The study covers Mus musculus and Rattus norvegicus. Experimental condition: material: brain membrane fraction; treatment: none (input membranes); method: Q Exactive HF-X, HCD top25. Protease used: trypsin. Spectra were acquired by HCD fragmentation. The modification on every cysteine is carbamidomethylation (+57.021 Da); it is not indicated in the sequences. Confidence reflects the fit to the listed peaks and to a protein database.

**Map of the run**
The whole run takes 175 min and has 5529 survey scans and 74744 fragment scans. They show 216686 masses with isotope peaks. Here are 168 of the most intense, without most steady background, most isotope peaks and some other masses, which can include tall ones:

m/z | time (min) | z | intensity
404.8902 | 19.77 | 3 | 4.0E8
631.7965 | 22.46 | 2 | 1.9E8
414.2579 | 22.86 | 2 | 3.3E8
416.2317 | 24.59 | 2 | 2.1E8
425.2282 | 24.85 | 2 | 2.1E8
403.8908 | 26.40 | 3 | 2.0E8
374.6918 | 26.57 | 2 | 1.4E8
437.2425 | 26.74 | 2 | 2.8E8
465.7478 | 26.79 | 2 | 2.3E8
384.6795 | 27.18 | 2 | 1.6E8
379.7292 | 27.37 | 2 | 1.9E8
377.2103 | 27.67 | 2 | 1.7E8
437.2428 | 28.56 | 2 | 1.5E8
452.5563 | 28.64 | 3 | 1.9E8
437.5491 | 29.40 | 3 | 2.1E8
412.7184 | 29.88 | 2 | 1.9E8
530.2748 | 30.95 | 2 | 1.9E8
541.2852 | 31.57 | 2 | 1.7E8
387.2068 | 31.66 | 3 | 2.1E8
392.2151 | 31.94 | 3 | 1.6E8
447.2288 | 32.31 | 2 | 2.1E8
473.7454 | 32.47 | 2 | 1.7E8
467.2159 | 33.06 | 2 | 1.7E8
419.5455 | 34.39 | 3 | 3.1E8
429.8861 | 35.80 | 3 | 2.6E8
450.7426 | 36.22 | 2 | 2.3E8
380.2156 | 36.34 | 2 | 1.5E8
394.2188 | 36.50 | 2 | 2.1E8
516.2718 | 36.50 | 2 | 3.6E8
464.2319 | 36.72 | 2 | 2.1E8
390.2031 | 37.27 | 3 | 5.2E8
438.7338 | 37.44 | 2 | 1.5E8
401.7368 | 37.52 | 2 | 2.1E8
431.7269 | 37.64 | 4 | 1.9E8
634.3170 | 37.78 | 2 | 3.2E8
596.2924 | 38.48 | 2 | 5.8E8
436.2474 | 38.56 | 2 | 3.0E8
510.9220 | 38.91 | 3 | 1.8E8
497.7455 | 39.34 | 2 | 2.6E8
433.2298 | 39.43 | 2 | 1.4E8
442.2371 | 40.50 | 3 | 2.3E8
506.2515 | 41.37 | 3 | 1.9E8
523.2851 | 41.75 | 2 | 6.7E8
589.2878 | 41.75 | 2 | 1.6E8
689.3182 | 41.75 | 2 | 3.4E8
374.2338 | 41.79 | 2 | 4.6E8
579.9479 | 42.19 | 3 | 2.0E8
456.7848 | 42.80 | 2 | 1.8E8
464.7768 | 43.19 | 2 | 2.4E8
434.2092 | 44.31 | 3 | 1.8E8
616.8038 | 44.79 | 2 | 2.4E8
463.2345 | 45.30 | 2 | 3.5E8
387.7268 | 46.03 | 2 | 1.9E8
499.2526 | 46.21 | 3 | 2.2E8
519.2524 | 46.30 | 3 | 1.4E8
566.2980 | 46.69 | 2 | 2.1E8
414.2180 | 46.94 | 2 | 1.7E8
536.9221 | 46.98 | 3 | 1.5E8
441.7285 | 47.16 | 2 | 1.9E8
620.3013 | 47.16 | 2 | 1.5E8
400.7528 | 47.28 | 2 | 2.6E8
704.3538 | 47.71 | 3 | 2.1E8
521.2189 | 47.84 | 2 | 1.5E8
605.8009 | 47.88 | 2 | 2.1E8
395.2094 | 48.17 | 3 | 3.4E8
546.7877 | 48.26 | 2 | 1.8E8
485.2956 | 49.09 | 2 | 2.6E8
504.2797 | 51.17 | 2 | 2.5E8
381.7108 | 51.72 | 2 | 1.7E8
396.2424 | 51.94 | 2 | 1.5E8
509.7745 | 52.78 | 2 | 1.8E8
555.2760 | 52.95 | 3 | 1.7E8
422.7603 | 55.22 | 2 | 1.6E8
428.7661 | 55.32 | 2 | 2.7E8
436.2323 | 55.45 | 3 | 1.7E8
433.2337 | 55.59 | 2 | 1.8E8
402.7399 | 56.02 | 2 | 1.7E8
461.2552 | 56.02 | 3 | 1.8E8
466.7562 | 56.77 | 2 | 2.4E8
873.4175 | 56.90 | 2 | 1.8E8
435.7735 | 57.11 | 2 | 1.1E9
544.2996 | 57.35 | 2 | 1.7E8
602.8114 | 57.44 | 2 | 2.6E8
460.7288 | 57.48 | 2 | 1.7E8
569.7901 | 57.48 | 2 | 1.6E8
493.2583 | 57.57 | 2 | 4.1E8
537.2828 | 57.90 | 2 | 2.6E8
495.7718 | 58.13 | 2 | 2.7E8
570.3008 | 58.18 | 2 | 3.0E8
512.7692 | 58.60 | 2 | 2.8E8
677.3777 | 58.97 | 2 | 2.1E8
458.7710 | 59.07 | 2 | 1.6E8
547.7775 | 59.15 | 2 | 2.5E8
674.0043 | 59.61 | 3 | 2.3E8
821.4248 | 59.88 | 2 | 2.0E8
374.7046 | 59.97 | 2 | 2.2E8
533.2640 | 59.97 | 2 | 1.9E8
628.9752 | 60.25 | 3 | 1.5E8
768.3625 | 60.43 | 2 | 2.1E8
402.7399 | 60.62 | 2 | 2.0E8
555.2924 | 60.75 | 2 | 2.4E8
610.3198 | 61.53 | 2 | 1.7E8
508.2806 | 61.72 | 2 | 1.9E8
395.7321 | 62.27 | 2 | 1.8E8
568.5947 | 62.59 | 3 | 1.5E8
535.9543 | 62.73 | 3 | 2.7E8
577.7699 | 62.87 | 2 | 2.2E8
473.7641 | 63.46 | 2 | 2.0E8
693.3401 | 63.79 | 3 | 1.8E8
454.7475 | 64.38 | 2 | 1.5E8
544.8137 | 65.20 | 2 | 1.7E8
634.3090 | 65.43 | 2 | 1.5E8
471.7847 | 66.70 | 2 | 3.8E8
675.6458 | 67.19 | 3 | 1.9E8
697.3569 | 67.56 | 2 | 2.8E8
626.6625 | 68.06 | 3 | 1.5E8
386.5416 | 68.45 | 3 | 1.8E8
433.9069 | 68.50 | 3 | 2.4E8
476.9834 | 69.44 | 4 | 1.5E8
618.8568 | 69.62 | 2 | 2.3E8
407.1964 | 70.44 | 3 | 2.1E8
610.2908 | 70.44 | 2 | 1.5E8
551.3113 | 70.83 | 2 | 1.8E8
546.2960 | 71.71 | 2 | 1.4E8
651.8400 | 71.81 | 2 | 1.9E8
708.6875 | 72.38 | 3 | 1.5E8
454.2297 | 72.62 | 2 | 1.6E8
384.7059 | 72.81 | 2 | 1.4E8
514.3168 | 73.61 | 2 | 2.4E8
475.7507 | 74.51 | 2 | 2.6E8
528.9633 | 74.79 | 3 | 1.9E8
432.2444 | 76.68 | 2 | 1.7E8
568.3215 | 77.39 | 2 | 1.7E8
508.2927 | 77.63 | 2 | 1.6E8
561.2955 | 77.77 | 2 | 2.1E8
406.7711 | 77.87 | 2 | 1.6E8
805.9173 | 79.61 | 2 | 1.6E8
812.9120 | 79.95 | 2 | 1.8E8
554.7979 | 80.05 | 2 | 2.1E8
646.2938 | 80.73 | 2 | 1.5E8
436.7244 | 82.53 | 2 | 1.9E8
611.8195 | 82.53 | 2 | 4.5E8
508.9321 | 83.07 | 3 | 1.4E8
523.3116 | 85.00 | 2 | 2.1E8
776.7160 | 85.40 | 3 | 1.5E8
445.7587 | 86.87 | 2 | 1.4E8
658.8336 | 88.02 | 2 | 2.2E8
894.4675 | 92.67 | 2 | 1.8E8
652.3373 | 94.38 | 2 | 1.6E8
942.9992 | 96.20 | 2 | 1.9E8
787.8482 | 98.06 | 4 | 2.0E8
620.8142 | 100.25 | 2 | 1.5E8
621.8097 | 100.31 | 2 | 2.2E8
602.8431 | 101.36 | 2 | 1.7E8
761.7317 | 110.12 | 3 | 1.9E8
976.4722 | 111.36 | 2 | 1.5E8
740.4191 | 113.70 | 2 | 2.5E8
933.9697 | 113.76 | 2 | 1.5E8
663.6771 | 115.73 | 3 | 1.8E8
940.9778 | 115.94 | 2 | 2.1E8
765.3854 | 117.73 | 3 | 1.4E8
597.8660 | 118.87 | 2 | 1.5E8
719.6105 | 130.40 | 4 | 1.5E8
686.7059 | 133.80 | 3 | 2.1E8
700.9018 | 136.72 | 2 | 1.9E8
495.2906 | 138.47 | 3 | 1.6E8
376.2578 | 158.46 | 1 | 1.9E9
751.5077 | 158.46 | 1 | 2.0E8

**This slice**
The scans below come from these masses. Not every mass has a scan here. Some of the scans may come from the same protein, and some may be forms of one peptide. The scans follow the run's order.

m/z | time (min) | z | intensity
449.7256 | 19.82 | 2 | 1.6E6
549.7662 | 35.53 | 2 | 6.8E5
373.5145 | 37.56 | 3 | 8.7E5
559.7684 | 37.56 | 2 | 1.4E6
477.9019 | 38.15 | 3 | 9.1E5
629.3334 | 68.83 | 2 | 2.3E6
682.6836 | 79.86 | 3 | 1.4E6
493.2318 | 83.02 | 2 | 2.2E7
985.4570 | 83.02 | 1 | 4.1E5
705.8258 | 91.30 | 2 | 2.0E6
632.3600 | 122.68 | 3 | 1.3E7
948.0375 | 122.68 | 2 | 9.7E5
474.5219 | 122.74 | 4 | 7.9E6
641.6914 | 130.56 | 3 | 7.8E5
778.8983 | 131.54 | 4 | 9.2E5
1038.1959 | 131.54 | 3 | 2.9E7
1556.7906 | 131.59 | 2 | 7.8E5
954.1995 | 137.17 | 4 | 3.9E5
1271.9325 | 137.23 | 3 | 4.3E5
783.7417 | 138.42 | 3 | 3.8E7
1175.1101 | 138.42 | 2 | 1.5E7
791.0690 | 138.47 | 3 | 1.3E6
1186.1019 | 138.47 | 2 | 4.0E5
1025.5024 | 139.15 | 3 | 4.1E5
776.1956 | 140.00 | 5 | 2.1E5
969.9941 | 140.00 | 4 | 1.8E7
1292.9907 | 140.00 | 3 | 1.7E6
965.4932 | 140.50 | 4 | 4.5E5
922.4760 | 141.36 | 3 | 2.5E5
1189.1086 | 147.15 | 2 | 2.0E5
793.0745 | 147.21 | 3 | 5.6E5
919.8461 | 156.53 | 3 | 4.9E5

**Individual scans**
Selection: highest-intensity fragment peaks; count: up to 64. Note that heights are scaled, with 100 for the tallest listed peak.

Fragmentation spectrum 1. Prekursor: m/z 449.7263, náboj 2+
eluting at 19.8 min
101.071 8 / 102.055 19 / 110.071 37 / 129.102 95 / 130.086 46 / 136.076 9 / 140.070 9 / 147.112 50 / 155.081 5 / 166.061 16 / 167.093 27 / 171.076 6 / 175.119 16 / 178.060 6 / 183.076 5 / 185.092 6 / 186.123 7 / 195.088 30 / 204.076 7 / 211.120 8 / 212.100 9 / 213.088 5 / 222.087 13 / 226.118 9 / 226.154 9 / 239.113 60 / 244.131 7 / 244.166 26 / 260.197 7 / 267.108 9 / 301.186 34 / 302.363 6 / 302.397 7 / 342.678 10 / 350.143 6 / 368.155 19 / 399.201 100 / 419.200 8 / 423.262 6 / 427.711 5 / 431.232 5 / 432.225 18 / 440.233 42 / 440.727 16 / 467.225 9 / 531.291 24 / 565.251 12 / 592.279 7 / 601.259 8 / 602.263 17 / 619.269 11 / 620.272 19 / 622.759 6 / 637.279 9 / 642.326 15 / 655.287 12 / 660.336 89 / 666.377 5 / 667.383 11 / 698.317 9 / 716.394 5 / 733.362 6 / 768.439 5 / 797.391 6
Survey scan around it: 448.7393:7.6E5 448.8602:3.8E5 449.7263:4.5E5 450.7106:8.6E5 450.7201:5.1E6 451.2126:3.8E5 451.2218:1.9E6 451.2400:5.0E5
Explained peaks: 147.112 -> y1 +K, 244.166 -> y2 +P, 301.186 -> y3 +G, 432.225 -> y4 +M, 531.291 -> y5 +V, 660.336 -> y6 +E, 797.391 -> y7 +H, 399.201 -> y7^2, 239.113 -> b2 +TH, 368.155 -> b3 +E, 467.225 -> b4 +V, 655.287 -> b6 +MG, 129.102 -> y1-H2O, 130.086 -> y1-NH3, 226.154 -> y2-H2O, 642.326 -> y6-H2O, 350.143 -> b3-H2O, 637.279 -> b6-H2O, 211.120 -> a2, 155.081 -> internal GP, 267.108 -> internal HE, 102.055 -> imm(E), 110.071 -> imm(H)
Leading candidate: THEVMGPK
Estimated confidence: high
Protein: Clathrin coat assembly protein AP180 (Snap91, Q61548)

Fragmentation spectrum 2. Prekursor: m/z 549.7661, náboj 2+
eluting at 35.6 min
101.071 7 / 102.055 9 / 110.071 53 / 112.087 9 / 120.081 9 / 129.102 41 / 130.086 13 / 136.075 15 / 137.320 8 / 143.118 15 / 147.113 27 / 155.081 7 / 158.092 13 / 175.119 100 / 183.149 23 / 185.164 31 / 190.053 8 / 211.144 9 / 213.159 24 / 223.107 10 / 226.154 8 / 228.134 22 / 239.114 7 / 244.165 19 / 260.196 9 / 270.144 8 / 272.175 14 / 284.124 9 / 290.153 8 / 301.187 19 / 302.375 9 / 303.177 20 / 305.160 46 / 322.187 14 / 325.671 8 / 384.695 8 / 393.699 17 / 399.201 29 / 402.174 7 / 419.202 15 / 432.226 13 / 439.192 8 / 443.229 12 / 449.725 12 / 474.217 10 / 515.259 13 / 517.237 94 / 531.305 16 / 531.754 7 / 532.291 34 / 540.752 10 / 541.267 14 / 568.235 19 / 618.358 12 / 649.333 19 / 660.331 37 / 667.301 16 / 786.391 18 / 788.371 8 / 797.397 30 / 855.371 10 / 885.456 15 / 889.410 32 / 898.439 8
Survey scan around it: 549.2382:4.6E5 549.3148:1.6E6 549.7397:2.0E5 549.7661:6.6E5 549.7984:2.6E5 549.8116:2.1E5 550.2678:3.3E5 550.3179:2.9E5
Compared with scan 1, the neutral mass is about 200.08 Da heavier. The peaks in common include scan 1's y1, y2, y3, y4, y6, y7 and y7^2. Shifted by that mass: scan 1's b2 to 439.192 (b4 here), b3 to 568.235 (b5 here), b4 to 667.301 (b6 here), b6 to 855.371 (b8 here).
Explained peaks: 147.113 -> y1 +K, 244.165 -> y2 +P, 301.187 -> y3 +G, 432.226 -> y4 +M, 660.331 -> y6 +EV, 797.397 -> y7 +H, 399.201 -> y7^2, 898.439 -> y8 +T, 449.725 -> y8^2, 439.192 -> b4, 568.235 -> b5 +E, 667.301 -> b6 +V, 855.371 -> b8 +MG, 129.102 -> y1-H2O, 130.086 -> y1-NH3, 226.154 -> y2-H2O, 284.124 -> b3-H2O, 102.055 -> imm(E), 110.071 -> imm(H)
Leading candidate: [+27.9949]-ATTHEVMGPK
Estimated confidence: medium
Could also be: AT[+27.9949]THEVMGPK, very low
The site of the modification is ambiguous.
Protein: Clathrin coat assembly protein AP180 (Snap91, Q61548)

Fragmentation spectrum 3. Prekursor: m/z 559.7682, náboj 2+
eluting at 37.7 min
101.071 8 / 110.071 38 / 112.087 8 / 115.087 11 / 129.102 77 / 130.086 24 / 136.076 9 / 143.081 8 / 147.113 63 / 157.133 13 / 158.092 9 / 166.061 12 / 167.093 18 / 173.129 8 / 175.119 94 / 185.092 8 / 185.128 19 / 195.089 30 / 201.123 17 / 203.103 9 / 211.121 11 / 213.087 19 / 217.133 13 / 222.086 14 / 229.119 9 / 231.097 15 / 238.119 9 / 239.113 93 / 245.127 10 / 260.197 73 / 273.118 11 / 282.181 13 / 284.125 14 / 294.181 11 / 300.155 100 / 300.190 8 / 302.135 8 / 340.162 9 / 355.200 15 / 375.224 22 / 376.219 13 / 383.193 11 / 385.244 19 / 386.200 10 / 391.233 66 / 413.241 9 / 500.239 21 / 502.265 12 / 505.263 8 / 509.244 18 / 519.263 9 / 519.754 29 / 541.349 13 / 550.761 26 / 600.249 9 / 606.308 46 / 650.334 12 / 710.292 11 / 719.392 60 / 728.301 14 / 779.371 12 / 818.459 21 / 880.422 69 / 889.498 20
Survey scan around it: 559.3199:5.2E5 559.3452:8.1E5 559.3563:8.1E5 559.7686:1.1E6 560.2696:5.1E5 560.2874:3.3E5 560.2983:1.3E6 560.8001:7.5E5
Explained peaks: 147.113 -> y1 +K, 294.181 -> y2 +F, 391.233 -> y3 +P, 650.334 -> y5 +MQ, 779.371 -> y6 +E, 880.422 -> y7 +T, 509.244 -> y8^2 +H, 239.113 -> b2 +TH, 340.162 -> b3 +T, 600.249 -> b5 +EM, 728.301 -> b6 +Q, 129.102 -> y1-H2O, 130.086 -> y1-NH3, 502.265 -> y4-NH3, 500.239 -> y8-H2O^2, 710.292 -> b6-H2O, 211.121 -> a2, 550.761 -> parent-H2O^2, 101.071 -> imm(Q), 110.071 -> imm(H)
Leading candidate: THTEMQPFK
Estimated confidence: high
Protein: Immunoglobulin superfamily member 1 (Igsf1, Q7TQA1)
Likely also present: ETAVLTESAAK [z=2] - 231.097 -> b2, 302.135 -> b3, 376.219 -> y4, 505.263 -> y5, 606.308 -> y6, 719.392 -> y7, 818.459 -> y8, 889.498 -> y9

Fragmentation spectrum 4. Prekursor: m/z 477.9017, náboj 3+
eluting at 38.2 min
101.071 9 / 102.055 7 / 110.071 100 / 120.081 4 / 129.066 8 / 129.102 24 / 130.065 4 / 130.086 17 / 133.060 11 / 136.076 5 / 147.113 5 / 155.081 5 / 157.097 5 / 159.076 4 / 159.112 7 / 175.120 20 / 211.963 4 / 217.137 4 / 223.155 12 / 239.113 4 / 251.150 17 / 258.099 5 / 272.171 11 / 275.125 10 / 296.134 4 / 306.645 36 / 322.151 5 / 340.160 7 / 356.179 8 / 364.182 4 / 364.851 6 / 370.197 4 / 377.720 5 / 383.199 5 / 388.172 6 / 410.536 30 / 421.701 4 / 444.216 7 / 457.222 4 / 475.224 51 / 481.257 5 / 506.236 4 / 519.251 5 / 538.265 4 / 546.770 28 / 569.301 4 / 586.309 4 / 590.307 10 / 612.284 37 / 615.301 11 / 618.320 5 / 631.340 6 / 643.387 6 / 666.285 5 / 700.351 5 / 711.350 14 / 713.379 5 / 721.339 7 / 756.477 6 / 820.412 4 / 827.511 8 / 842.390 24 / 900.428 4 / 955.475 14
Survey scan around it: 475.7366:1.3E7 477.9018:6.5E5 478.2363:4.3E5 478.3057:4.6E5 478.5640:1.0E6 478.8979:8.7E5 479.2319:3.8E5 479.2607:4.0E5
Explained peaks: 175.120 -> y1 +R, 475.224 -> y4 +GNE, 612.284 -> y5 +H, 306.645 -> y5^2, 711.350 -> y6 +V, 356.179 -> y6^2, 842.390 -> y7 +M, 421.701 -> y7^2, 955.475 -> y8 +L, 546.770 -> y9^2 +H, 364.851 -> y9^3, 615.301 -> y10^2 +H, 410.536 -> y10^3, 444.216 -> y11^3 +T, 340.160 -> b3 +TTH, 239.113 -> b4^2 +H, 590.307 -> b5 +L, 721.339 -> b6 +M, 820.412 -> b7 +V, 322.151 -> b3-H2O, 223.155 -> internal HL-CO, 251.150 -> internal HL, 275.125 -> internal HH, 481.257 -> internal HLMV, 519.251 -> internal HHLM, 102.055 -> imm(E), 110.071 -> imm(H)
Leading candidate: TTHHLMVHGNER
Estimated confidence: high
Protein: Clathrin coat assembly protein AP180 (Snap91, Q61548)

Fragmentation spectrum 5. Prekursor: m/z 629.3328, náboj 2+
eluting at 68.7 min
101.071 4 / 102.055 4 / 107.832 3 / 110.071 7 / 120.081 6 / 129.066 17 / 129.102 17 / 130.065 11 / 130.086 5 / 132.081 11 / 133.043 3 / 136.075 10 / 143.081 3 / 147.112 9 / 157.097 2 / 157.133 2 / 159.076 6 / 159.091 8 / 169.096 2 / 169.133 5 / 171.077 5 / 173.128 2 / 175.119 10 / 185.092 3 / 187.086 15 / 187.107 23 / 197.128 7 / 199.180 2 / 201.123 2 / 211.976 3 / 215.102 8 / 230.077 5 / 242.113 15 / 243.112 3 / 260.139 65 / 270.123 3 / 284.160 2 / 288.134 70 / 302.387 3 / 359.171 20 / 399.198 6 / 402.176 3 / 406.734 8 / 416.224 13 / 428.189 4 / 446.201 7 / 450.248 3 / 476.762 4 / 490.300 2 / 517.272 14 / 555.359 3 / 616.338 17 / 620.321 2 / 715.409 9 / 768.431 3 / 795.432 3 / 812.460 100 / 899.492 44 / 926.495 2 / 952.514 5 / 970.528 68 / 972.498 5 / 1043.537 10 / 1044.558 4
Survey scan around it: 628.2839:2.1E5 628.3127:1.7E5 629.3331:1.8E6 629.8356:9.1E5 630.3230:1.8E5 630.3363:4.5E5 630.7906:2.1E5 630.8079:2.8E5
Explained peaks: 175.119 -> y1 +R, 416.224 -> y4 +PGS, 517.272 -> y5 +T, 616.338 -> y6 +V, 715.409 -> y7 +V, 812.460 -> y8 +P, 406.734 -> y8^2, 899.492 -> y9 +S, 450.248 -> y9^2, 970.528 -> y10 +A, 288.134 -> b2 +TW, 359.171 -> b3 +A, 446.201 -> b4 +S, 399.198 -> y4-NH3, 795.432 -> y8-NH3, 952.514 -> y10-H2O, 476.762 -> y10-H2O^2, 270.123 -> b2-H2O, 428.189 -> b4-H2O, 260.139 -> a2, 620.321 -> parent-H2O^2, 157.097 -> internal SP-CO, 159.076 -> internal AS, 169.133 -> internal PV-CO, 173.128 -> internal VT-CO, 185.092 -> internal SP, 197.128 -> internal PV, 201.123 -> internal VT, 242.113 -> internal PGS, 284.160 -> internal SPV, 159.091 -> imm(W), 243.112 -> internal PGS+i
Leading candidate: TWASPVVTPGSR
Estimated confidence: high
Protein: Immunoglobulin superfamily member 1 (Igsf1, Q7TQA1)

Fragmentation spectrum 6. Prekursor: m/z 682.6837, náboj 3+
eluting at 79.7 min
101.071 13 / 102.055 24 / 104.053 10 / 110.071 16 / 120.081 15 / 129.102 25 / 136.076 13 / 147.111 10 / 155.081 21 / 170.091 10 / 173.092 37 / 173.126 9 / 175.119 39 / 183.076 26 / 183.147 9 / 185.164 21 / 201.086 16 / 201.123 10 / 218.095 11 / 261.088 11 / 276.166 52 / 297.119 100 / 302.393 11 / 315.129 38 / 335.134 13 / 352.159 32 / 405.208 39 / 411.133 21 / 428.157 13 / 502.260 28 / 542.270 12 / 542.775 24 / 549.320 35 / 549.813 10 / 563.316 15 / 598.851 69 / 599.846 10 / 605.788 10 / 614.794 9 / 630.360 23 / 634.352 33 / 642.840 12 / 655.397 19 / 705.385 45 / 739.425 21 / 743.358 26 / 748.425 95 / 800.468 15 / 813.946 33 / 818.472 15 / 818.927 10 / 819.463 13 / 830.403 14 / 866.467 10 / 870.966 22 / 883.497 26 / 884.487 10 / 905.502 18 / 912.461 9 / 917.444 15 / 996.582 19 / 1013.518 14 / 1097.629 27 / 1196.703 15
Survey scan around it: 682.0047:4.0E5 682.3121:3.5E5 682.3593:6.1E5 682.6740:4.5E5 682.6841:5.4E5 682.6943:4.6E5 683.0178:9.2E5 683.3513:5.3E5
Explained peaks: 175.119 -> y1 +R, 276.166 -> y2 +T, 563.316 -> y5 +SLS, 634.352 -> y6 +A, 705.385 -> y7 +A, 818.472 -> y8 +L, 905.502 -> y9 +S, 614.794 -> b11^2, 800.468 -> y8-H2O, 605.788 -> b11-H2O^2, 101.071 -> imm(Q), 102.055 -> imm(E), 819.463 -> y8+i
Leading candidate: LRETQDPTAQ[+0.9840]SLAASLSTR
Estimated confidence: low
Could also be: LRETQ[+0.9840]DPTAQSLAASLSTR, very low
The site of the modification is ambiguous.
Protein: von Willebrand factor A domain-containing protein 8 (Vwa8, Q8CC88), if the peptide is right

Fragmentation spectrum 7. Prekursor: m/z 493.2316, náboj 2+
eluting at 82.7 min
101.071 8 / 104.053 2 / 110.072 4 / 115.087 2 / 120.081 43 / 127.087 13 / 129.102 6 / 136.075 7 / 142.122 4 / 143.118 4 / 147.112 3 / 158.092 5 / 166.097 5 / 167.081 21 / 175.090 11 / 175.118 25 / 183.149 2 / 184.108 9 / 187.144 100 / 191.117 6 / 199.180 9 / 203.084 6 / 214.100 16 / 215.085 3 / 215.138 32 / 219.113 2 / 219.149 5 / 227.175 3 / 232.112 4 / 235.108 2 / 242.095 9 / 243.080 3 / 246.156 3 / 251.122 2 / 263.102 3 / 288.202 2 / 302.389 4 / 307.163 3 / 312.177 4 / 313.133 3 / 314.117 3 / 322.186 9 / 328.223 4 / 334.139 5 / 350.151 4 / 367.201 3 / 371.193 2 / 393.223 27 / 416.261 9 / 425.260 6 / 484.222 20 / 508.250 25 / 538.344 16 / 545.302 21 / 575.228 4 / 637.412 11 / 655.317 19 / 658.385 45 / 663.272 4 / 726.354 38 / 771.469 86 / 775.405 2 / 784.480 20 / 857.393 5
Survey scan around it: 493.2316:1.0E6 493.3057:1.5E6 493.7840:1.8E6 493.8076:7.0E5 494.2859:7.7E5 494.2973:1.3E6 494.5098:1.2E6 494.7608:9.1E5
Explained peaks: 175.118 -> y1 +R, 246.156 -> y2 +A, 393.223 -> y3 +F, 508.250 -> y4 +D, 655.317 -> y5 +F, 726.354 -> y6 +A, 857.393 -> y7 +M, 158.092 -> y1-NH3, 242.095 -> b2-H2O, 243.080 -> b2-NH3, 313.133 -> b3-H2O, 314.117 -> b3-NH3, 575.228 -> b5-H2O, 101.071 -> a1, 232.112 -> a2, 484.222 -> parent-H2O^2, 334.139 -> internal AFD, 104.053 -> imm(M), 120.081 -> imm(F)
Leading candidate: QMAFDFAR
Estimated confidence: high
Protein: Clathrin coat assembly protein AP180 (Snap91, Q61548)
Likely also present: AMFVLLHR [z=2] - 203.084 -> b2, 312.177 -> y2, 350.151 -> b3, 425.260 -> y3, 538.344 -> y4, 637.412 -> y5, 784.480 -> y6

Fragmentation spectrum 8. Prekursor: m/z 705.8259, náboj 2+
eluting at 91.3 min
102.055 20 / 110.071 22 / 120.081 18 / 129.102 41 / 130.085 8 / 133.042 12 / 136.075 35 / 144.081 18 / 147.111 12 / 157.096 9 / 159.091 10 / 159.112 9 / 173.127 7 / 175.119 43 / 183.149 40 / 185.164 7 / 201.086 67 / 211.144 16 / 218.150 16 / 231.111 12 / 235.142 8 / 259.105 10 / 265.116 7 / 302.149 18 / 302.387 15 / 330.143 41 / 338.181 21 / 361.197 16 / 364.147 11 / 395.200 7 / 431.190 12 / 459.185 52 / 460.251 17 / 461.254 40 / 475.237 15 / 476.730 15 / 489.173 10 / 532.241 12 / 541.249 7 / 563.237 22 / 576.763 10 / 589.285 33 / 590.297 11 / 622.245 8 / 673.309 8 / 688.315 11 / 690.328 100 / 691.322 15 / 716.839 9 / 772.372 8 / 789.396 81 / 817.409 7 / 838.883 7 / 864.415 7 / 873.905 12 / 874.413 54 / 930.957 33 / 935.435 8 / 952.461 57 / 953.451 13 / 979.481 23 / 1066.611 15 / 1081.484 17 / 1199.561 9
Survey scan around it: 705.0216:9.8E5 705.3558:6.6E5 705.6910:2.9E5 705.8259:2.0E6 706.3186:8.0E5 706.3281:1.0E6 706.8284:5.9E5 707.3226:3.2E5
Explained peaks: 175.119 -> y1 +R, 952.461 -> y8, 476.730 -> y8^2, 1081.484 -> y9 +E, 541.249 -> y9^2, 935.435 -> b8, 532.241 -> y9-H2O^2, 173.127 -> a2, 102.055 -> imm(E), 953.451 -> y8+i
Leading candidate: TVEEVTEM[+15.9949]DSVR
Estimated confidence: low
Protein: Epiplakin 1 (Eppk1, A0A8I6AHY5, Rattus norvegicus), if the peptide is right

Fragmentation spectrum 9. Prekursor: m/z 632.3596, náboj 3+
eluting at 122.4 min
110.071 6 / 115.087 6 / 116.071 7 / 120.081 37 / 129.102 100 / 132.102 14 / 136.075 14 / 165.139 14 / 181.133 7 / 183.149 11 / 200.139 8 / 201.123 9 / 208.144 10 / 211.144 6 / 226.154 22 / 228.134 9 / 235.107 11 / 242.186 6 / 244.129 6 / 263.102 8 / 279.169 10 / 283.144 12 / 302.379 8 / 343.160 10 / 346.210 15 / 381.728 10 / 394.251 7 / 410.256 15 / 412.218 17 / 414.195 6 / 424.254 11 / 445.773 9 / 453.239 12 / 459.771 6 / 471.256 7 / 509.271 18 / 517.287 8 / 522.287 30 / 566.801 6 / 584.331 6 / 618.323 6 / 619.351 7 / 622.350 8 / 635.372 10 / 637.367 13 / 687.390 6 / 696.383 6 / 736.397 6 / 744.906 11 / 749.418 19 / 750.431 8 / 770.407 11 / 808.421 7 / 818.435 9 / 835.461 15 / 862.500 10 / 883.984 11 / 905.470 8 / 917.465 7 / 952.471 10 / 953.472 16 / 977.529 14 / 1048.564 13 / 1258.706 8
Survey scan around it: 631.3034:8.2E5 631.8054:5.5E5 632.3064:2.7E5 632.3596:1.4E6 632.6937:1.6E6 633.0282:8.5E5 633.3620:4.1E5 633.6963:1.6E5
Explained peaks: 132.102 -> y1 +L, 279.169 -> y2 +F, 522.287 -> y4 +KD, 635.372 -> y5 +I, 749.418 -> y6 +N, 862.500 -> y7 +L, 977.529 -> y8 +D, 1048.564 -> y9 +A, 1258.706 -> y11 +PL, 835.461 -> y15^2, 883.984 -> y16^2 +P, 226.154 -> b2 +KP, 637.367 -> b6, 424.254 -> b8^2 +PL, 459.771 -> b9^2 +A, 517.287 -> b10^2 +D, 687.390 -> b13^2 +LNI, 208.144 -> b2-H2O, 619.351 -> b6-H2O, 343.160 -> internal DLN, 412.218 -> internal PAKD, 414.195 -> internal ADLN, 471.256 -> internal NIKD, 509.271 -> internal PPAKD, 622.350 -> internal PAKDPL, 120.081 -> imm(F), 750.431 -> y6+i
Leading candidate: KPPAKDPLADLNIKDFL
Estimated confidence: high
Protein: Clathrin coat assembly protein AP180 (Snap91, Q61548)

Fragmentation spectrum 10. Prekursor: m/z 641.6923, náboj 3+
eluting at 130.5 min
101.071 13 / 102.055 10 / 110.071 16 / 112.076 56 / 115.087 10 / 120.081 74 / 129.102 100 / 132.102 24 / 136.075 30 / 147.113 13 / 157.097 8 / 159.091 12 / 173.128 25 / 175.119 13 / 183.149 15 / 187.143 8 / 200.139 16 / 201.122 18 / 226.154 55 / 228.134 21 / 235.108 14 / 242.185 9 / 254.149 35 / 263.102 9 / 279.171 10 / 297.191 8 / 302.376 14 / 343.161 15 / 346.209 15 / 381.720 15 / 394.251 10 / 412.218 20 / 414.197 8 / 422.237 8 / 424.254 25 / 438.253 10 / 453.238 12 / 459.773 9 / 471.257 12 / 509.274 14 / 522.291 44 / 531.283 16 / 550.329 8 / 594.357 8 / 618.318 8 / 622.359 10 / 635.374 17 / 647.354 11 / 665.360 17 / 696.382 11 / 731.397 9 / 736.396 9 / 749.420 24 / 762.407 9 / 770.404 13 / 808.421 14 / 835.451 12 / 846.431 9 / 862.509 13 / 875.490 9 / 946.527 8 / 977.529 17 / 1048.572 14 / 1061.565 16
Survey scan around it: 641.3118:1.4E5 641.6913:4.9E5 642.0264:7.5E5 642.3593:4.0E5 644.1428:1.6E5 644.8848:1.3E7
Explained peaks: none
Leading candidate: not identified

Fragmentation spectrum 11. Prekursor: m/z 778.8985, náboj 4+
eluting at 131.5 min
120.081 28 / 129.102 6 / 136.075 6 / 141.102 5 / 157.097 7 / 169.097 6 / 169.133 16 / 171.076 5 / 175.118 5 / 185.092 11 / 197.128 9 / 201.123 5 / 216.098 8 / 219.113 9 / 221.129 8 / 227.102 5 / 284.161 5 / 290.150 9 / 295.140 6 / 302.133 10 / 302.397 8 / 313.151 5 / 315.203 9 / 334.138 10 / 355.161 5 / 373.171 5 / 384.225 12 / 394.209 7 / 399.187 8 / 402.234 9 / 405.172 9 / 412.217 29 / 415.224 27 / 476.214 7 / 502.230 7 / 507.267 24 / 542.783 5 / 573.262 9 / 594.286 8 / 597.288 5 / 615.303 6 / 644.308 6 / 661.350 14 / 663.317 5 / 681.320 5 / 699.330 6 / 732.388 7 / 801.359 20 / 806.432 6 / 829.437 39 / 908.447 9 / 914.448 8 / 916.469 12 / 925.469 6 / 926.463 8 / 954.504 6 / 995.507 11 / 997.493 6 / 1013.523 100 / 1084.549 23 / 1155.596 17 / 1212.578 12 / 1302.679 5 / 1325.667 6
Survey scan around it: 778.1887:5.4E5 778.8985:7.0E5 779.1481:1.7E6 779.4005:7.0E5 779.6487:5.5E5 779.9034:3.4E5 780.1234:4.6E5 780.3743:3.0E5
Explained peaks: 315.203 -> y3 +PAK, 402.234 -> y4 +S, 661.350 -> y7 +STA, 732.388 -> y8 +A, 829.437 -> y9 +P, 415.224 -> y9^2, 916.469 -> y10 +S, 1013.523 -> y11 +P, 507.267 -> y11^2, 1084.549 -> y12 +A, 542.783 -> y12^2, 1155.596 -> y13 +A, 1302.679 -> y14 +F, 216.098 -> b3 +GAS, 313.151 -> b4 +P, 412.217 -> b5 +V, 925.469 -> b10, 1212.578 -> b13 +TAD, 1325.667 -> b14 +L, 129.102 -> y1-H2O, 201.123 -> y2-NH3, 384.225 -> y4-H2O, 995.507 -> y11-H2O, 295.140 -> b4-H2O, 394.209 -> b5-H2O, 141.102 -> internal AP-CO, 157.097 -> internal SP-CO, 169.097 -> internal AP, 169.133 -> internal PV-CO, 185.092 -> internal SP, 197.128 -> internal PV, 219.113 -> internal AF, 227.102 -> internal PE, 284.161 -> internal SPV, 290.150 -> internal AFA, 302.133 -> internal SVD, 334.138 -> internal DAF, 373.171 -> internal SVDA, 405.172 -> internal DAFA, 597.288 -> internal PVPESS, 615.303 -> internal PESSLT, 120.081 -> imm(F)
Leading candidate: GASPVPESSLTADLLSVDAFAAPSPASTASPAK
Estimated confidence: high
Protein: Clathrin coat assembly protein AP180 (Snap91, Q61548)

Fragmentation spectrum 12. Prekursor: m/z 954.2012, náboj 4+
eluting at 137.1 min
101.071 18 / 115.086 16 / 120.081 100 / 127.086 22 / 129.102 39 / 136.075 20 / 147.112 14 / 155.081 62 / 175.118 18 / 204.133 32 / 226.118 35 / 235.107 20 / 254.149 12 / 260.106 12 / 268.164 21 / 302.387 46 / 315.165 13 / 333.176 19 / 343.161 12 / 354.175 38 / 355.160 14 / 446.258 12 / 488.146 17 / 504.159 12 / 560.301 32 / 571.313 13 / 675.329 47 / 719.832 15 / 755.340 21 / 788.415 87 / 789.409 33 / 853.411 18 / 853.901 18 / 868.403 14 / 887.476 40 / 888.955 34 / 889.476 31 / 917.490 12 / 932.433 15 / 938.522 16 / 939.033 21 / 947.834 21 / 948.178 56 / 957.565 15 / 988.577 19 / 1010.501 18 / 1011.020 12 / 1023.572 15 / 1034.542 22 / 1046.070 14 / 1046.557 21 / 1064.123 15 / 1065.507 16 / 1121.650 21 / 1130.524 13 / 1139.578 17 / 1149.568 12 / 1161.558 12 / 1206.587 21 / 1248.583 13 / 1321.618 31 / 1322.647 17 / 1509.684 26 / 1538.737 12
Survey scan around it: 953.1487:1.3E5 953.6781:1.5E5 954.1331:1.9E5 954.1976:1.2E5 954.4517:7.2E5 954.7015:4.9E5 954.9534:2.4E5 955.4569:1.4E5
Explained peaks: 147.112 -> y1 +K, 204.133 -> y2 +G, 333.176 -> y3 +E, 446.258 -> y4 +L, 560.301 -> y5 +N, 675.329 -> y6 +D, 788.415 -> y7 +I, 887.476 -> y8 +V, 1034.542 -> y9 +F, 1149.568 -> y10 +D, 1206.587 -> y11 +G, 1321.618 -> y12 +D, 155.081 -> b2 +GP, 268.164 -> b3 +L, 853.411 -> b16^2, 1065.507 -> b20^2, 129.102 -> y1-H2O, 315.165 -> y3-H2O, 1130.524 -> b21-NH3^2, 127.086 -> a2, 226.118 -> internal PQ, 235.107 -> internal FS, 254.149 -> internal PGV, 343.161 -> internal IDN, 354.175 -> internal PQQ, 101.071 -> imm(Q), 120.081 -> imm(F), 789.409 -> y7+i, 853.901 -> b16^2+i
Leading candidate: GPLPGVEFVLEHDGEEAPQQFSEDGDFVIDNLEGK
Estimated confidence: high
Protein: Immunoglobulin superfamily member 1 (Igsf1, Q7TQA1)

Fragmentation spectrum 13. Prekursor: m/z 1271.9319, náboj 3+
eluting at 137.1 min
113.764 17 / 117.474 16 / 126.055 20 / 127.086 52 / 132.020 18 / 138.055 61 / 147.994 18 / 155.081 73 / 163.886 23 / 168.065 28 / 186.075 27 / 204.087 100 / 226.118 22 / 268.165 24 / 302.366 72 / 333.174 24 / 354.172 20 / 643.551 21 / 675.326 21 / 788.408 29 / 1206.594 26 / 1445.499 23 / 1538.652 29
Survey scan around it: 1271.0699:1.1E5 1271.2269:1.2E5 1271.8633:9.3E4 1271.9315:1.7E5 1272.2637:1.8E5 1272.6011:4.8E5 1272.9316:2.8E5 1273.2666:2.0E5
Same neutral mass as scan 12, at another charge and at about the same time. The peaks in common include that scan's b2, b3, y3, y6, y7 and y11.
Explained peaks: 333.174 -> y3 +EGK, 675.326 -> y6 +DNL, 788.408 -> y7 +I, 1206.594 -> y11, 155.081 -> b2 +GP, 268.165 -> b3 +L, 127.086 -> a2, 354.172 -> internal PQQ
Leading candidate: GPLPGVEFVLEHDGEEAPQQFSEDGDFVIDNLEGK
Estimated confidence: low
Protein: Immunoglobulin superfamily member 1 (Igsf1, Q7TQA1), if the peptide is right

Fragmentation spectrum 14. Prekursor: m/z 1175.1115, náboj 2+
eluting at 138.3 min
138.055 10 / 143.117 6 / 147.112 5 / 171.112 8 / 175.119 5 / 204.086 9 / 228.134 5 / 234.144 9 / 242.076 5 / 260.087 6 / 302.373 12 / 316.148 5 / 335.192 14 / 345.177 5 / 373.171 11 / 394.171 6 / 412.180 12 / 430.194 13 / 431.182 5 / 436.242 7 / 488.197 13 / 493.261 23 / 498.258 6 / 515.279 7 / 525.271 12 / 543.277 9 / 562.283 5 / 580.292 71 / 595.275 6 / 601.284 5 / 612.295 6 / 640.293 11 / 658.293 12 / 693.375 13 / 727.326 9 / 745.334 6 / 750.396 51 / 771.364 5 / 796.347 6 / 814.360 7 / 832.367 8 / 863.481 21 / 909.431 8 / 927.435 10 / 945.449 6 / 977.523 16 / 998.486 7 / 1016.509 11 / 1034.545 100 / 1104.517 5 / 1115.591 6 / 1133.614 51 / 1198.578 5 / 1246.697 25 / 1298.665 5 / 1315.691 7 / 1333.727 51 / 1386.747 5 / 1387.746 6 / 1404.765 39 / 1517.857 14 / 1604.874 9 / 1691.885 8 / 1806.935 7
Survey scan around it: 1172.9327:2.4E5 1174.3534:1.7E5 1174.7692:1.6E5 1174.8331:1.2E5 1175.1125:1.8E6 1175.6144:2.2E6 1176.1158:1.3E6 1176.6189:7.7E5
Explained peaks: 147.112 -> y1 +K, 234.144 -> y2 +S, 335.192 -> y3 +T, 436.242 -> y4 +T, 493.261 -> y5 +G, 580.292 -> y6 +S, 693.375 -> y7 +I, 750.396 -> y8 +G, 863.481 -> y9 +L, 977.523 -> y10 +N, 1034.545 -> y11 +G, 1133.614 -> y12 +V, 1246.697 -> y13 +L, 1333.727 -> y14 +S, 1404.765 -> y15 +A, 1517.857 -> y16 +L, 1604.874 -> y17 +S, 1806.935 -> y19 +DS, 171.112 -> b2 +GL, 228.134 -> b3 +G, 430.194 -> b5 +SD, 543.277 -> b6 +L, 745.334 -> b8 +DS, 832.367 -> b9 +S, 945.449 -> b10 +L, 562.283 -> y6-H2O, 1386.747 -> y15-H2O, 1387.746 -> y15-NH3, 412.180 -> b5-H2O, 525.271 -> b6-H2O, 640.293 -> b7-H2O, 727.326 -> b8-H2O, 814.360 -> b9-H2O, 927.435 -> b10-H2O, 143.117 -> a2, 515.279 -> a6, 242.076 -> internal GSD-H2O, 260.087 -> internal GSD, 316.148 -> internal SDL, 373.171 -> internal LGSD, 431.182 -> internal SDLD
Leading candidate: GLGSDLDSSLASLVGNLGISGTTSK
Estimated confidence: high
Protein: Clathrin coat assembly protein AP180 (Snap91, Q61548)

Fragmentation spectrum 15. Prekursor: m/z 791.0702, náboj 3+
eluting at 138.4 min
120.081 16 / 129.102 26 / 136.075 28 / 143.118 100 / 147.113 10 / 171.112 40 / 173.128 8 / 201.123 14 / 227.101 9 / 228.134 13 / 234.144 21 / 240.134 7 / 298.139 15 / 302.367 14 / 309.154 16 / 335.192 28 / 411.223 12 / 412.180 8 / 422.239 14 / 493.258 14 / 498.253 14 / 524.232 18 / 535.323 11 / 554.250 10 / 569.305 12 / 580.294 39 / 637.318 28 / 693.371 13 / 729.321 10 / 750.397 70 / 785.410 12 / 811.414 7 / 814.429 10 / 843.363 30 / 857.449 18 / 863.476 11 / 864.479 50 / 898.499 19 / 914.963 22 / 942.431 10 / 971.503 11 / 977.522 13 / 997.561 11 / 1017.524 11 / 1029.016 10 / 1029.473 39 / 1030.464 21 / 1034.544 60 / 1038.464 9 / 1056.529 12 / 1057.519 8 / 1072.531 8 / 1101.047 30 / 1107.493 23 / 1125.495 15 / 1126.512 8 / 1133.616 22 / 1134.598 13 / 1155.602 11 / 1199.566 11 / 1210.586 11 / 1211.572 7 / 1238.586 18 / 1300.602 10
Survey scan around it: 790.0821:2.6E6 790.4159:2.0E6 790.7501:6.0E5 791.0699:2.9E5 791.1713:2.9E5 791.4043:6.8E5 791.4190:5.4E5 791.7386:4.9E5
Relative to scan 14, this peptide measures about 21.98 Da heavier. Recurring here: that scan's y5, y6, y7, y8, y9, y10, y11 and y12.
Explained peaks: 147.113 -> y1 +K, 234.144 -> y2 +S, 335.192 -> y3 +T, 493.258 -> y5 +GT, 580.294 -> y6 +S, 693.371 -> y7 +I, 750.397 -> y8 +G, 863.476 -> y9 +L, 977.522 -> y10 +N, 1034.544 -> y11 +G, 1133.616 -> y12 +V, 914.963 -> y19^2, 971.503 -> y20^2 +L, 1029.016 -> y21^2 +D, 1072.531 -> y22^2 +S, 1101.047 -> y23^2 +G, 171.112 -> b2 +GL, 228.134 -> b3 +G, 1038.464 -> b11, 1125.495 -> b12 +S, 1238.586 -> b13 +L, 129.102 -> y1-H2O, 1017.524 -> y11-NH3, 412.180 -> b5-H2O, 1107.493 -> b12-H2O, 143.118 -> a2, 1210.586 -> a13, 173.128 -> internal SL-CO, 201.123 -> internal SL, 1126.512 -> b12+i, 1211.572 -> a13+i
Leading candidate: GLGSDLDSSLASLVGNLGISGTTSK + a sodium ion in place of a proton (+21.982 Da) (site open)
Estimated confidence: fairly high
Protein: Clathrin coat assembly protein AP180 (Snap91, Q61548)

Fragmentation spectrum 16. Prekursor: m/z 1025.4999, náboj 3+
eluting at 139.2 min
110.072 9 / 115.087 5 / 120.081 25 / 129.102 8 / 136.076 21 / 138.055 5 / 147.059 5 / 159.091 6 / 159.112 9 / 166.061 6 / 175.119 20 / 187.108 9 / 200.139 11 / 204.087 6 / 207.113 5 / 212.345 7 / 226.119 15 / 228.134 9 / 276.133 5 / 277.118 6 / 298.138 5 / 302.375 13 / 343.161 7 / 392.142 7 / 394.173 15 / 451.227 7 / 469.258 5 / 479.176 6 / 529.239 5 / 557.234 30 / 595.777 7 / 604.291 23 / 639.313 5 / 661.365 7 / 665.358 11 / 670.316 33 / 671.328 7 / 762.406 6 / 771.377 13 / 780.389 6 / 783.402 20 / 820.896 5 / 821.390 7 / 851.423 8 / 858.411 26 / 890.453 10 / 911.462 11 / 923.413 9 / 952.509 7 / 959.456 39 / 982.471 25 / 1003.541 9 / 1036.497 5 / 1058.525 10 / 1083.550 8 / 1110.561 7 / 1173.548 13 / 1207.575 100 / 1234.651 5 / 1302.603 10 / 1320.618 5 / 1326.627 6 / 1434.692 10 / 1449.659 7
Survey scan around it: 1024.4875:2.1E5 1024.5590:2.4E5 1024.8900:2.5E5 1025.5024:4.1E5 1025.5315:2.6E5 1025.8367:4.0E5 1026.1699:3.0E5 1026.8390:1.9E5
Explained peaks: 175.119 -> y1 +R, 451.227 -> y3 +FE, 226.119 -> y3^2, 665.358 -> y5 +TL, 780.389 -> y6 +D, 851.423 -> y7 +A, 1207.575 -> y10 +PQM, 604.291 -> y10^2, 1434.692 -> y12 +NI, 166.061 -> b1 +[+27.9949]-H, 394.173 -> b3 +LD, 557.234 -> b4 +Y, 670.316 -> b5 +L, 783.402 -> b6 +I, 911.462 -> b7 +Q, 1083.550 -> b9 +AT, 1326.627 -> b11 +NE, 771.377 -> b13^2 +TN, 820.896 -> b14^2 +V, 595.777 -> y10-NH3^2, 529.239 -> a4, 200.139 -> internal NI-CO, 228.134 -> internal NI, 277.118 -> internal FE, 110.072 -> imm(H), 120.081 -> imm(F), 136.076 -> imm(Y), 671.328 -> b5+i, 821.390 -> b14^2+i
Leading candidate: [+27.9949]-HLDYLIQATNETNVNIPQMADTLFER
Estimated confidence: fairly high
Protein: Clathrin coat assembly protein AP180 (Snap91, Q61548)

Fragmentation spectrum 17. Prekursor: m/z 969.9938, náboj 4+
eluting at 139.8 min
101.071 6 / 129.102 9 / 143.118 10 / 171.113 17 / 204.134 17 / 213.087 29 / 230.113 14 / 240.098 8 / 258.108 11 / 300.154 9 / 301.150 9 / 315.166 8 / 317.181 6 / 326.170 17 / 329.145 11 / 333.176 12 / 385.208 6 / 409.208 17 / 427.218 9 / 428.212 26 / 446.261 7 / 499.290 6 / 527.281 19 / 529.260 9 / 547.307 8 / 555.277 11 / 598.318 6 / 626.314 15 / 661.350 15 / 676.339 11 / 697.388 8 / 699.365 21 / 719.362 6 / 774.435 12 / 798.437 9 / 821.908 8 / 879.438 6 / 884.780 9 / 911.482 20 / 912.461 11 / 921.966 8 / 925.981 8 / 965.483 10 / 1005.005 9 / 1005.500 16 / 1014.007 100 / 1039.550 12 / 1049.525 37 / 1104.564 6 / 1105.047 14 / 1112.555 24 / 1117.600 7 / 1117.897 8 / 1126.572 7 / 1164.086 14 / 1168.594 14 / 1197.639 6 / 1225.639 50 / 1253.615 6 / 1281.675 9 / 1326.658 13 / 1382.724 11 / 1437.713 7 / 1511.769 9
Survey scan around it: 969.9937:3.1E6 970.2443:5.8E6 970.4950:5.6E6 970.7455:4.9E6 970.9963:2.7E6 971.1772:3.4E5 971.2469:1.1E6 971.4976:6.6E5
Explained peaks: 204.134 -> y2 +GK, 333.176 -> y3 +E, 446.261 -> y4 +L, 547.307 -> y5 +T, 661.350 -> y6 +N, 774.435 -> y7 +L, 1039.550 -> y9 +QH, 1168.594 -> y10 +E, 1281.675 -> y11 +L, 1382.724 -> y12 +T, 1511.769 -> y13 +E, 821.908 -> y14^2 +M, 921.966 -> y16^2 +SL, 965.483 -> y17^2 +S, 1014.007 -> y18^2 +P, 676.339 -> y18^3, 1049.525 -> y19^2 +A, 1164.086 -> y21^2 +TQ, 1326.658 -> y24^2 +PDL, 884.780 -> y24^3, 171.113 -> b2 +VA, 300.154 -> b3 +E, 428.212 -> b4 +Q, 527.281 -> b5 +V, 697.388 -> b7 +GI, 1112.555 -> b11, 1225.639 -> b12 +I, 1437.713 -> b14 +PD, 719.362 -> b14^2, 925.981 -> b18^2, 129.102 -> y1-H2O, 315.166 -> y3-H2O, 1005.005 -> y18-H2O^2, 1005.500 -> y18-NH3^2, 1105.047 -> y20-NH3^2, 143.118 -> a2, 499.290 -> a5, 1197.639 -> a12, 213.087 -> internal PD, 230.113 -> internal TQ, 240.098 -> internal EQ-H2O, 258.108 -> internal EQ, 301.150 -> internal DKG, 326.170 -> internal DIP, 329.145 -> internal AEQ, 385.208 -> internal VGID, 427.218 -> internal PDLT, 555.277 -> internal PDLTQ, 626.314 -> internal PDLTQA, 101.071 -> imm(Q)
Leading candidate: VAEQVGIDKGDIPDLTQAPSSLMETLEQHLNTLEGK
Estimated confidence: high
Protein: Clathrin coat assembly protein AP180 (Snap91, Q61548)

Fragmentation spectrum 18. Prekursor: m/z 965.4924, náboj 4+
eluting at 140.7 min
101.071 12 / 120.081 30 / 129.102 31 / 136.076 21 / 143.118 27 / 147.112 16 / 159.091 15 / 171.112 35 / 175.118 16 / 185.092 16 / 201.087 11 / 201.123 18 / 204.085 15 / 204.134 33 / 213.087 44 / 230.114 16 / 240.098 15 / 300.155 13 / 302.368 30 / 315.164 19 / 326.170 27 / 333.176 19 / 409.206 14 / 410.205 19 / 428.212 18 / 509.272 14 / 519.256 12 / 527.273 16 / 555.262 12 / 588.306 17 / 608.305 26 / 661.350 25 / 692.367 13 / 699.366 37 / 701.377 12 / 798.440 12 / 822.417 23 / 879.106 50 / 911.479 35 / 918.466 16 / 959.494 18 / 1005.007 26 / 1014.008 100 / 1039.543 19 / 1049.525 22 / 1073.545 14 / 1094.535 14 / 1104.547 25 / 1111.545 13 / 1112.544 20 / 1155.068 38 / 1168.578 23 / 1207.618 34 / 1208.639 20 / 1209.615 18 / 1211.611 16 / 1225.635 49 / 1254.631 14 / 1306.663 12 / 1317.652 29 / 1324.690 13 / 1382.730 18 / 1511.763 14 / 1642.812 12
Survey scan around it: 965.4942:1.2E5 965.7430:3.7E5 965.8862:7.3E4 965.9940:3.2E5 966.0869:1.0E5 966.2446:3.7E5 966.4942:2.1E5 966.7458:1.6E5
Compared with scan 17, this peptide measures about 18.01 Da lighter. Shared peaks include that scan's y3, y6, y9, y10, y12, y13, y18^2 and y19^2. Shifted by that mass, divided by the ion's charge: scan 17's y21^2 to 1155.068, y24^2 to 1317.652.
Explained peaks: 147.112 -> y1 +K, 204.134 -> y2 +G, 333.176 -> y3 +E, 661.350 -> y6 +NTL, 911.479 -> y8 +HL, 1039.543 -> y9 +Q, 1168.578 -> y10 +E, 1382.730 -> y12 +TL, 1511.763 -> y13 +E, 1642.812 -> y14 +M, 1014.008 -> y18^2, 1049.525 -> y19^2 +A, 1155.068 -> y21^2 +T[-18.0106]Q, 1211.611 -> y22^2 +L, 1317.652 -> y24^2 +PD, 1111.545 -> y31^3, 171.112 -> b2 +VA, 300.155 -> b3 +E, 428.212 -> b4 +Q, 527.273 -> b5 +V, 1112.544 -> b11, 1225.635 -> b12 +I, 129.102 -> y1-H2O, 315.164 -> y3-H2O, 1005.007 -> y18-H2O^2, 1104.547 -> y20-H2O^2, 410.205 -> b4-H2O, 509.272 -> b5-H2O, 1094.535 -> b11-H2O, 1207.618 -> b12-H2O, 143.118 -> a2, 185.092 -> internal PS, 201.087 -> internal AE, 201.123 -> internal SL, 213.087 -> internal PD, 326.170 -> internal DIP, 409.206 -> internal PDLT[-18.0106], 608.305 -> internal PDLT[-18.0106]QA, 101.071 -> imm(Q), 1208.639 -> b12-H2O+i
Leading candidate: VAEQVGIDKGDIPDLT[-18.0106]QAPSSLMETLEQHLNTLEGK
Estimated confidence: medium
Could also be: VAEQVGIDKGDIPDLTQAPS[-18.0106]SLMETLEQHLNTLEGK, very low; VAEQVGIDKGDIPDLTQAPSS[-18.0106]LMETLEQHLNTLEGK, very low
The site of the modification is ambiguous.
Protein: Clathrin coat assembly protein AP180 (Snap91, Q61548), if the peptide is right

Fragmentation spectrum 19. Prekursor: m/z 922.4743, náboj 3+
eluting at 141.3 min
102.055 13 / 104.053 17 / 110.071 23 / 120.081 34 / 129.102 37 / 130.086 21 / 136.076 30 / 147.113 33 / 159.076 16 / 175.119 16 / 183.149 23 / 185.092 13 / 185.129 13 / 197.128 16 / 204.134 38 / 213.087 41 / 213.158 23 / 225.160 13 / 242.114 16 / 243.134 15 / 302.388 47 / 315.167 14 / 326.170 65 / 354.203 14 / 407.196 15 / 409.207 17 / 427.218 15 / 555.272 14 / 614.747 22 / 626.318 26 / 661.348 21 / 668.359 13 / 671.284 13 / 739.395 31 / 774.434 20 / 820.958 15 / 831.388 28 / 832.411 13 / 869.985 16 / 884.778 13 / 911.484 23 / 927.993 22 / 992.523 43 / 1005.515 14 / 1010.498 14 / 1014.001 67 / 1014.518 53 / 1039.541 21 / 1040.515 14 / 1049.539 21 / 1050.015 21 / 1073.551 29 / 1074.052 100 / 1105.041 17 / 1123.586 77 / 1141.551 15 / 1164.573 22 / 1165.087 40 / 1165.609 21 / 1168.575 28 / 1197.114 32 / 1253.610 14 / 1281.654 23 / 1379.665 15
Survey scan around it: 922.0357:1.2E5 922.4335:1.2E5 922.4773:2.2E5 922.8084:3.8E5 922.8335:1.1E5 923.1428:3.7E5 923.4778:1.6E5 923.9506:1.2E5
Relative to scan 17, this peptide measures about 1111.55 Da lighter. The peaks in common include scan 17's y6, y7, y9, y10, y11, y18^2, y19^2 and y24^3. Shifted by that mass: that scan's b14 to 326.170 (b3 here).
Explained peaks: 147.113 -> y1 +K, 204.134 -> y2 +G, 661.348 -> y6, 774.434 -> y7 +L, 911.484 -> y8 +H, 1039.541 -> y9 +Q, 1168.575 -> y10 +E, 1281.654 -> y11 +L, 1014.001 -> y18^2, 1049.539 -> y19^2 +A, 884.778 -> y24^3, 326.170 -> b3 +IPD, 668.359 -> b6 +LTQ, 739.395 -> b7 +A, 1010.498 -> b10 +PSS, 1123.586 -> b11 +L, 129.102 -> y1-H2O, 130.086 -> y1-NH3, 315.167 -> y3-H2O, 1005.515 -> y18-NH3^2, 1040.515 -> y19-H2O^2, 1105.041 -> y20-NH3^2, 992.523 -> b10-H2O, 183.149 -> a2, 185.092 -> internal PS, 213.087 -> internal PD, 243.134 -> internal LE, 427.218 -> internal PDLT, 555.272 -> internal PDLTQ, 626.318 -> internal PDLTQA, 102.055 -> imm(E), 104.053 -> imm(M), 110.071 -> imm(H), 1014.518 -> y18^2+i
Leading candidate: IPDLTQAPSSLMETLEQHLNTLEGK
Estimated confidence: high
Protein: Clathrin coat assembly protein AP180 (Snap91, Q61548)

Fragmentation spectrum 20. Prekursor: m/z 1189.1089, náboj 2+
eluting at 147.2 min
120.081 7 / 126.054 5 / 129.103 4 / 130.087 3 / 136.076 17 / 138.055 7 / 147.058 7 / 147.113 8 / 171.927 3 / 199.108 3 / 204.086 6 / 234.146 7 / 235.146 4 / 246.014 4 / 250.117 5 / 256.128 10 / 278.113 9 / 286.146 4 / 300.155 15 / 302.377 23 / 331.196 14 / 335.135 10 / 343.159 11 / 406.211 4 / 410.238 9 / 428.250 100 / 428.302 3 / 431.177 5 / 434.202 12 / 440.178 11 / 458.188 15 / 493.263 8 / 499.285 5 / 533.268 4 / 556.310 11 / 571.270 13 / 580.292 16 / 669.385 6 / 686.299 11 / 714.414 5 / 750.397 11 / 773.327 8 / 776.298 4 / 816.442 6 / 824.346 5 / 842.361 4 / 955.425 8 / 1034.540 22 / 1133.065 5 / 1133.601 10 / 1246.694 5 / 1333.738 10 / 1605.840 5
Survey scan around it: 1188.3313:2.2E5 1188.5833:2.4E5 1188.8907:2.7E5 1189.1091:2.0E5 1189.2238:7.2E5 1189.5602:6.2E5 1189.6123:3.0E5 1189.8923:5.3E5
Relative to scan 14, the neutral mass is about 27.99 Da heavier. Shared peaks include scan 14's y2, y5, y6, y8, y11, y12, y13 and y14. Shifted by that mass: that scan's b2 to 199.108, b3 to 256.128, b5 to 458.188, b6 to 571.270, b8 to 773.327.
Explained peaks: 147.113 -> y1 +K, 234.146 -> y2 +S, 493.263 -> y5 +GTT, 580.292 -> y6 +S, 750.397 -> y8 +GI, 1034.540 -> y11 +GNL, 1133.601 -> y12 +V, 1246.694 -> y13 +L, 1333.738 -> y14 +S, 199.108 -> b2 +[+27.9949]-GL, 256.128 -> b3 +G, 343.159 -> b4 +S, 458.188 -> b5 +D, 571.270 -> b6 +L, 686.299 -> b7 +D, 773.327 -> b8 +S, 129.103 -> y1-H2O, 130.087 -> y1-NH3, 440.178 -> b5-H2O, 842.361 -> b9-H2O, 955.425 -> b10-H2O, 431.177 -> internal SDLD
Leading candidate: [+27.9949]-GLGSDLDSSLASLVGNLGISGTTSK
Estimated confidence: fairly high
Protein: Clathrin coat assembly protein AP180 (Snap91, Q61548)

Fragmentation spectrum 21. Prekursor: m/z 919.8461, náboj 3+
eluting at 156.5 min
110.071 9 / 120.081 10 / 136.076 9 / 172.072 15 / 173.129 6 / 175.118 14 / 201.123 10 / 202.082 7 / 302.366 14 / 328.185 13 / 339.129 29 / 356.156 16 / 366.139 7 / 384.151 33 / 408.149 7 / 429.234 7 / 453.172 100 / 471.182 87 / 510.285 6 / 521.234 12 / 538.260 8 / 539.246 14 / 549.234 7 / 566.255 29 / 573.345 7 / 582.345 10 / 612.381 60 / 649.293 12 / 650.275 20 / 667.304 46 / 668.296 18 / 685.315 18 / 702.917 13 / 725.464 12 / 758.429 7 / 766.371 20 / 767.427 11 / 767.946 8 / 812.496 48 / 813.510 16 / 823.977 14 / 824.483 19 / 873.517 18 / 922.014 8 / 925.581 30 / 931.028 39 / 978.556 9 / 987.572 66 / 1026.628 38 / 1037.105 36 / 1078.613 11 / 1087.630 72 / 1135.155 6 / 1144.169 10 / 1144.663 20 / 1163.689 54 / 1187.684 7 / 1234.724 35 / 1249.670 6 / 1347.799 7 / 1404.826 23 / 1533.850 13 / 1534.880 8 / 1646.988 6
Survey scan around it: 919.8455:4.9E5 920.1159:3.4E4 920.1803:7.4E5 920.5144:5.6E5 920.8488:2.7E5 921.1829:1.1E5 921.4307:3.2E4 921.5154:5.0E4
Explained peaks: 175.118 -> y1 +R, 612.381 -> y5, 725.464 -> y6 +L, 812.496 -> y7 +S, 925.581 -> y8 +I, 1026.628 -> y9 +T, 1163.689 -> y10 +H, 582.345 -> y10^2, 1234.724 -> y11 +A, 1347.799 -> y12 +L, 1404.826 -> y13 +G, 702.917 -> y13^2, 823.977 -> y15^2 +LE, 873.517 -> y16^2 +V, 931.028 -> y17^2 +D, 987.572 -> y18^2 +L, 1037.105 -> y19^2 +V, 1087.630 -> y20^2 +T, 1144.169 -> y21^2 +L, 1187.684 -> y22^2 +S, 384.151 -> b4, 471.182 -> b5 +S, 685.315 -> b7 +LT, 573.345 -> y10-H2O^2, 758.429 -> y14-H2O^2, 922.014 -> y17-H2O^2, 978.556 -> y18-H2O^2, 1078.613 -> y20-H2O^2, 1135.155 -> y21-H2O^2, 366.139 -> b4-H2O, 453.172 -> b5-H2O, 566.255 -> b6-H2O, 667.304 -> b7-H2O, 766.371 -> b8-H2O, 356.156 -> a4, 172.072 -> internal GN, 173.129 -> internal SL-CO, 201.123 -> internal SL, 202.082 -> internal NS, 328.185 -> internal VLD, 429.234 -> internal TVLD, 110.071 -> imm(H), 668.296 -> b7-H2O+i, 813.510 -> y7+i, 824.483 -> y15^2+i, 1144.663 -> y21^2+i
Leading candidate: [-17.0265]-QTGNSLTVLDVLEGLAHTISLPINLR
Estimated confidence: high
Protein: von Willebrand factor A domain-containing protein 8 (Vwa8, Q8CC88)

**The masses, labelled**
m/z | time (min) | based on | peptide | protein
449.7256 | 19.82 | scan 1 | THEVMGPK | Snap91
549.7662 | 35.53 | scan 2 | [+27.9949]-ATTHEVMGPK (site uncertain) | Snap91
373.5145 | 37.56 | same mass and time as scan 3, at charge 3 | THTEMQPFK | Igsf1
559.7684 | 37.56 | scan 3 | THTEMQPFK | Igsf1
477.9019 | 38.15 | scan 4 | TTHHLMVHGNER | Snap91
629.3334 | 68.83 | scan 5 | TWASPVVTPGSR | Igsf1
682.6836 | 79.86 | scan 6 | LRETQDPTAQ[+0.9840]SLAASLSTR (uncertain) | Vwa8, if the peptide is right
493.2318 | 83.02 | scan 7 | QMAFDFAR | Snap91
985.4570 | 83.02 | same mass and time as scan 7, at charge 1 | QMAFDFAR | Snap91
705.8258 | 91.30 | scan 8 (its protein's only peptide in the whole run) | TVEEVTEM[+15.9949]DSVR (uncertain) | Eppk1, if the peptide is right (rests on one peptide)
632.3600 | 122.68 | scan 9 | KPPAKDPLADLNIKDFL | Snap91
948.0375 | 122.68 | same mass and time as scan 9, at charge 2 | KPPAKDPLADLNIKDFL | Snap91
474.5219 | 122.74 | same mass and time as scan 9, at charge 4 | KPPAKDPLADLNIKDFL | Snap91
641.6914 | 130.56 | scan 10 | unknown | -
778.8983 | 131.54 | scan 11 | GASPVPESSLTADLLSVDAFAAPSPASTASPAK | Snap91
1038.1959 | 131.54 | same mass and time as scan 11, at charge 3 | GASPVPESSLTADLLSVDAFAAPSPASTASPAK | Snap91
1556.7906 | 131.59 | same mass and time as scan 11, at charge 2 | GASPVPESSLTADLLSVDAFAAPSPASTASPAK | Snap91
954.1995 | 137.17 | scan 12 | GPLPGVEFVLEHDGEEAPQQFSEDGDFVIDNLEGK | Igsf1
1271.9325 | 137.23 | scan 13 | GPLPGVEFVLEHDGEEAPQQFSEDGDFVIDNLEGK (uncertain) | Igsf1, if the peptide is right
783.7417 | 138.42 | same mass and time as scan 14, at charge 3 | GLGSDLDSSLASLVGNLGISGTTSK | Snap91
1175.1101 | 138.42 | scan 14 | GLGSDLDSSLASLVGNLGISGTTSK | Snap91
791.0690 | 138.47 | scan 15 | GLGSDLDSSLASLVGNLGISGTTSK and a sodium ion in place of a proton (+21.982 Da), position not fixed by the fragments | Snap91
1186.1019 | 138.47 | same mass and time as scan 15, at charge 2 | GLGSDLDSSLASLVGNLGISGTTSK + a sodium ion in place of a proton (+21.982 Da) (site open) | Snap91
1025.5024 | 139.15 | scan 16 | [+27.9949]-HLDYLIQATNETNVNIPQMADTLFER | Snap91
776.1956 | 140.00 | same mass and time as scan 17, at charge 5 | VAEQVGIDKGDIPDLTQAPSSLMETLEQHLNTLEGK | Snap91
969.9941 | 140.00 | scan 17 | VAEQVGIDKGDIPDLTQAPSSLMETLEQHLNTLEGK | Snap91
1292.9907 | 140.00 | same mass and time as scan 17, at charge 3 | VAEQVGIDKGDIPDLTQAPSSLMETLEQHLNTLEGK | Snap91
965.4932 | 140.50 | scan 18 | VAEQVGIDKGDIPDLT[-18.0106]QAPSSLMETLEQHLNTLEGK (uncertain) | Snap91, if the peptide is right
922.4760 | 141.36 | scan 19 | IPDLTQAPSSLMETLEQHLNTLEGK | Snap91
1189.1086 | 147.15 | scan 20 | [+27.9949]-GLGSDLDSSLASLVGNLGISGTTSK | Snap91
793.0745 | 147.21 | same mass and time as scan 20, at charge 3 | [+27.9949]-GLGSDLDSSLASLVGNLGISGTTSK | Snap91
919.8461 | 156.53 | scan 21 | [-17.0265]-QTGNSLTVLDVLEGLAHTISLPINLR | Vwa8

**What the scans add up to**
- Scans 1, 2, 4, 7, 9, 11, 14, 15, 16, 17, 19 and 20: 10 peptides of Clathrin coat assembly protein AP180 (Snap91, Q61548). These scans cover residues 29-38, 41-66, 81-92, 140-147, 253-288, 598-630, 750-774 and 885-901 of its 901 residues. Scan 18 may belong here too.
- Scans 3, 5 and 12: 3 peptides of Immunoglobulin superfamily member 1 (Igsf1, Q7TQA1). These scans cover residues 733-741, 764-775 and 1166-1200 of its 1317 residues. Scan 13 may belong here too.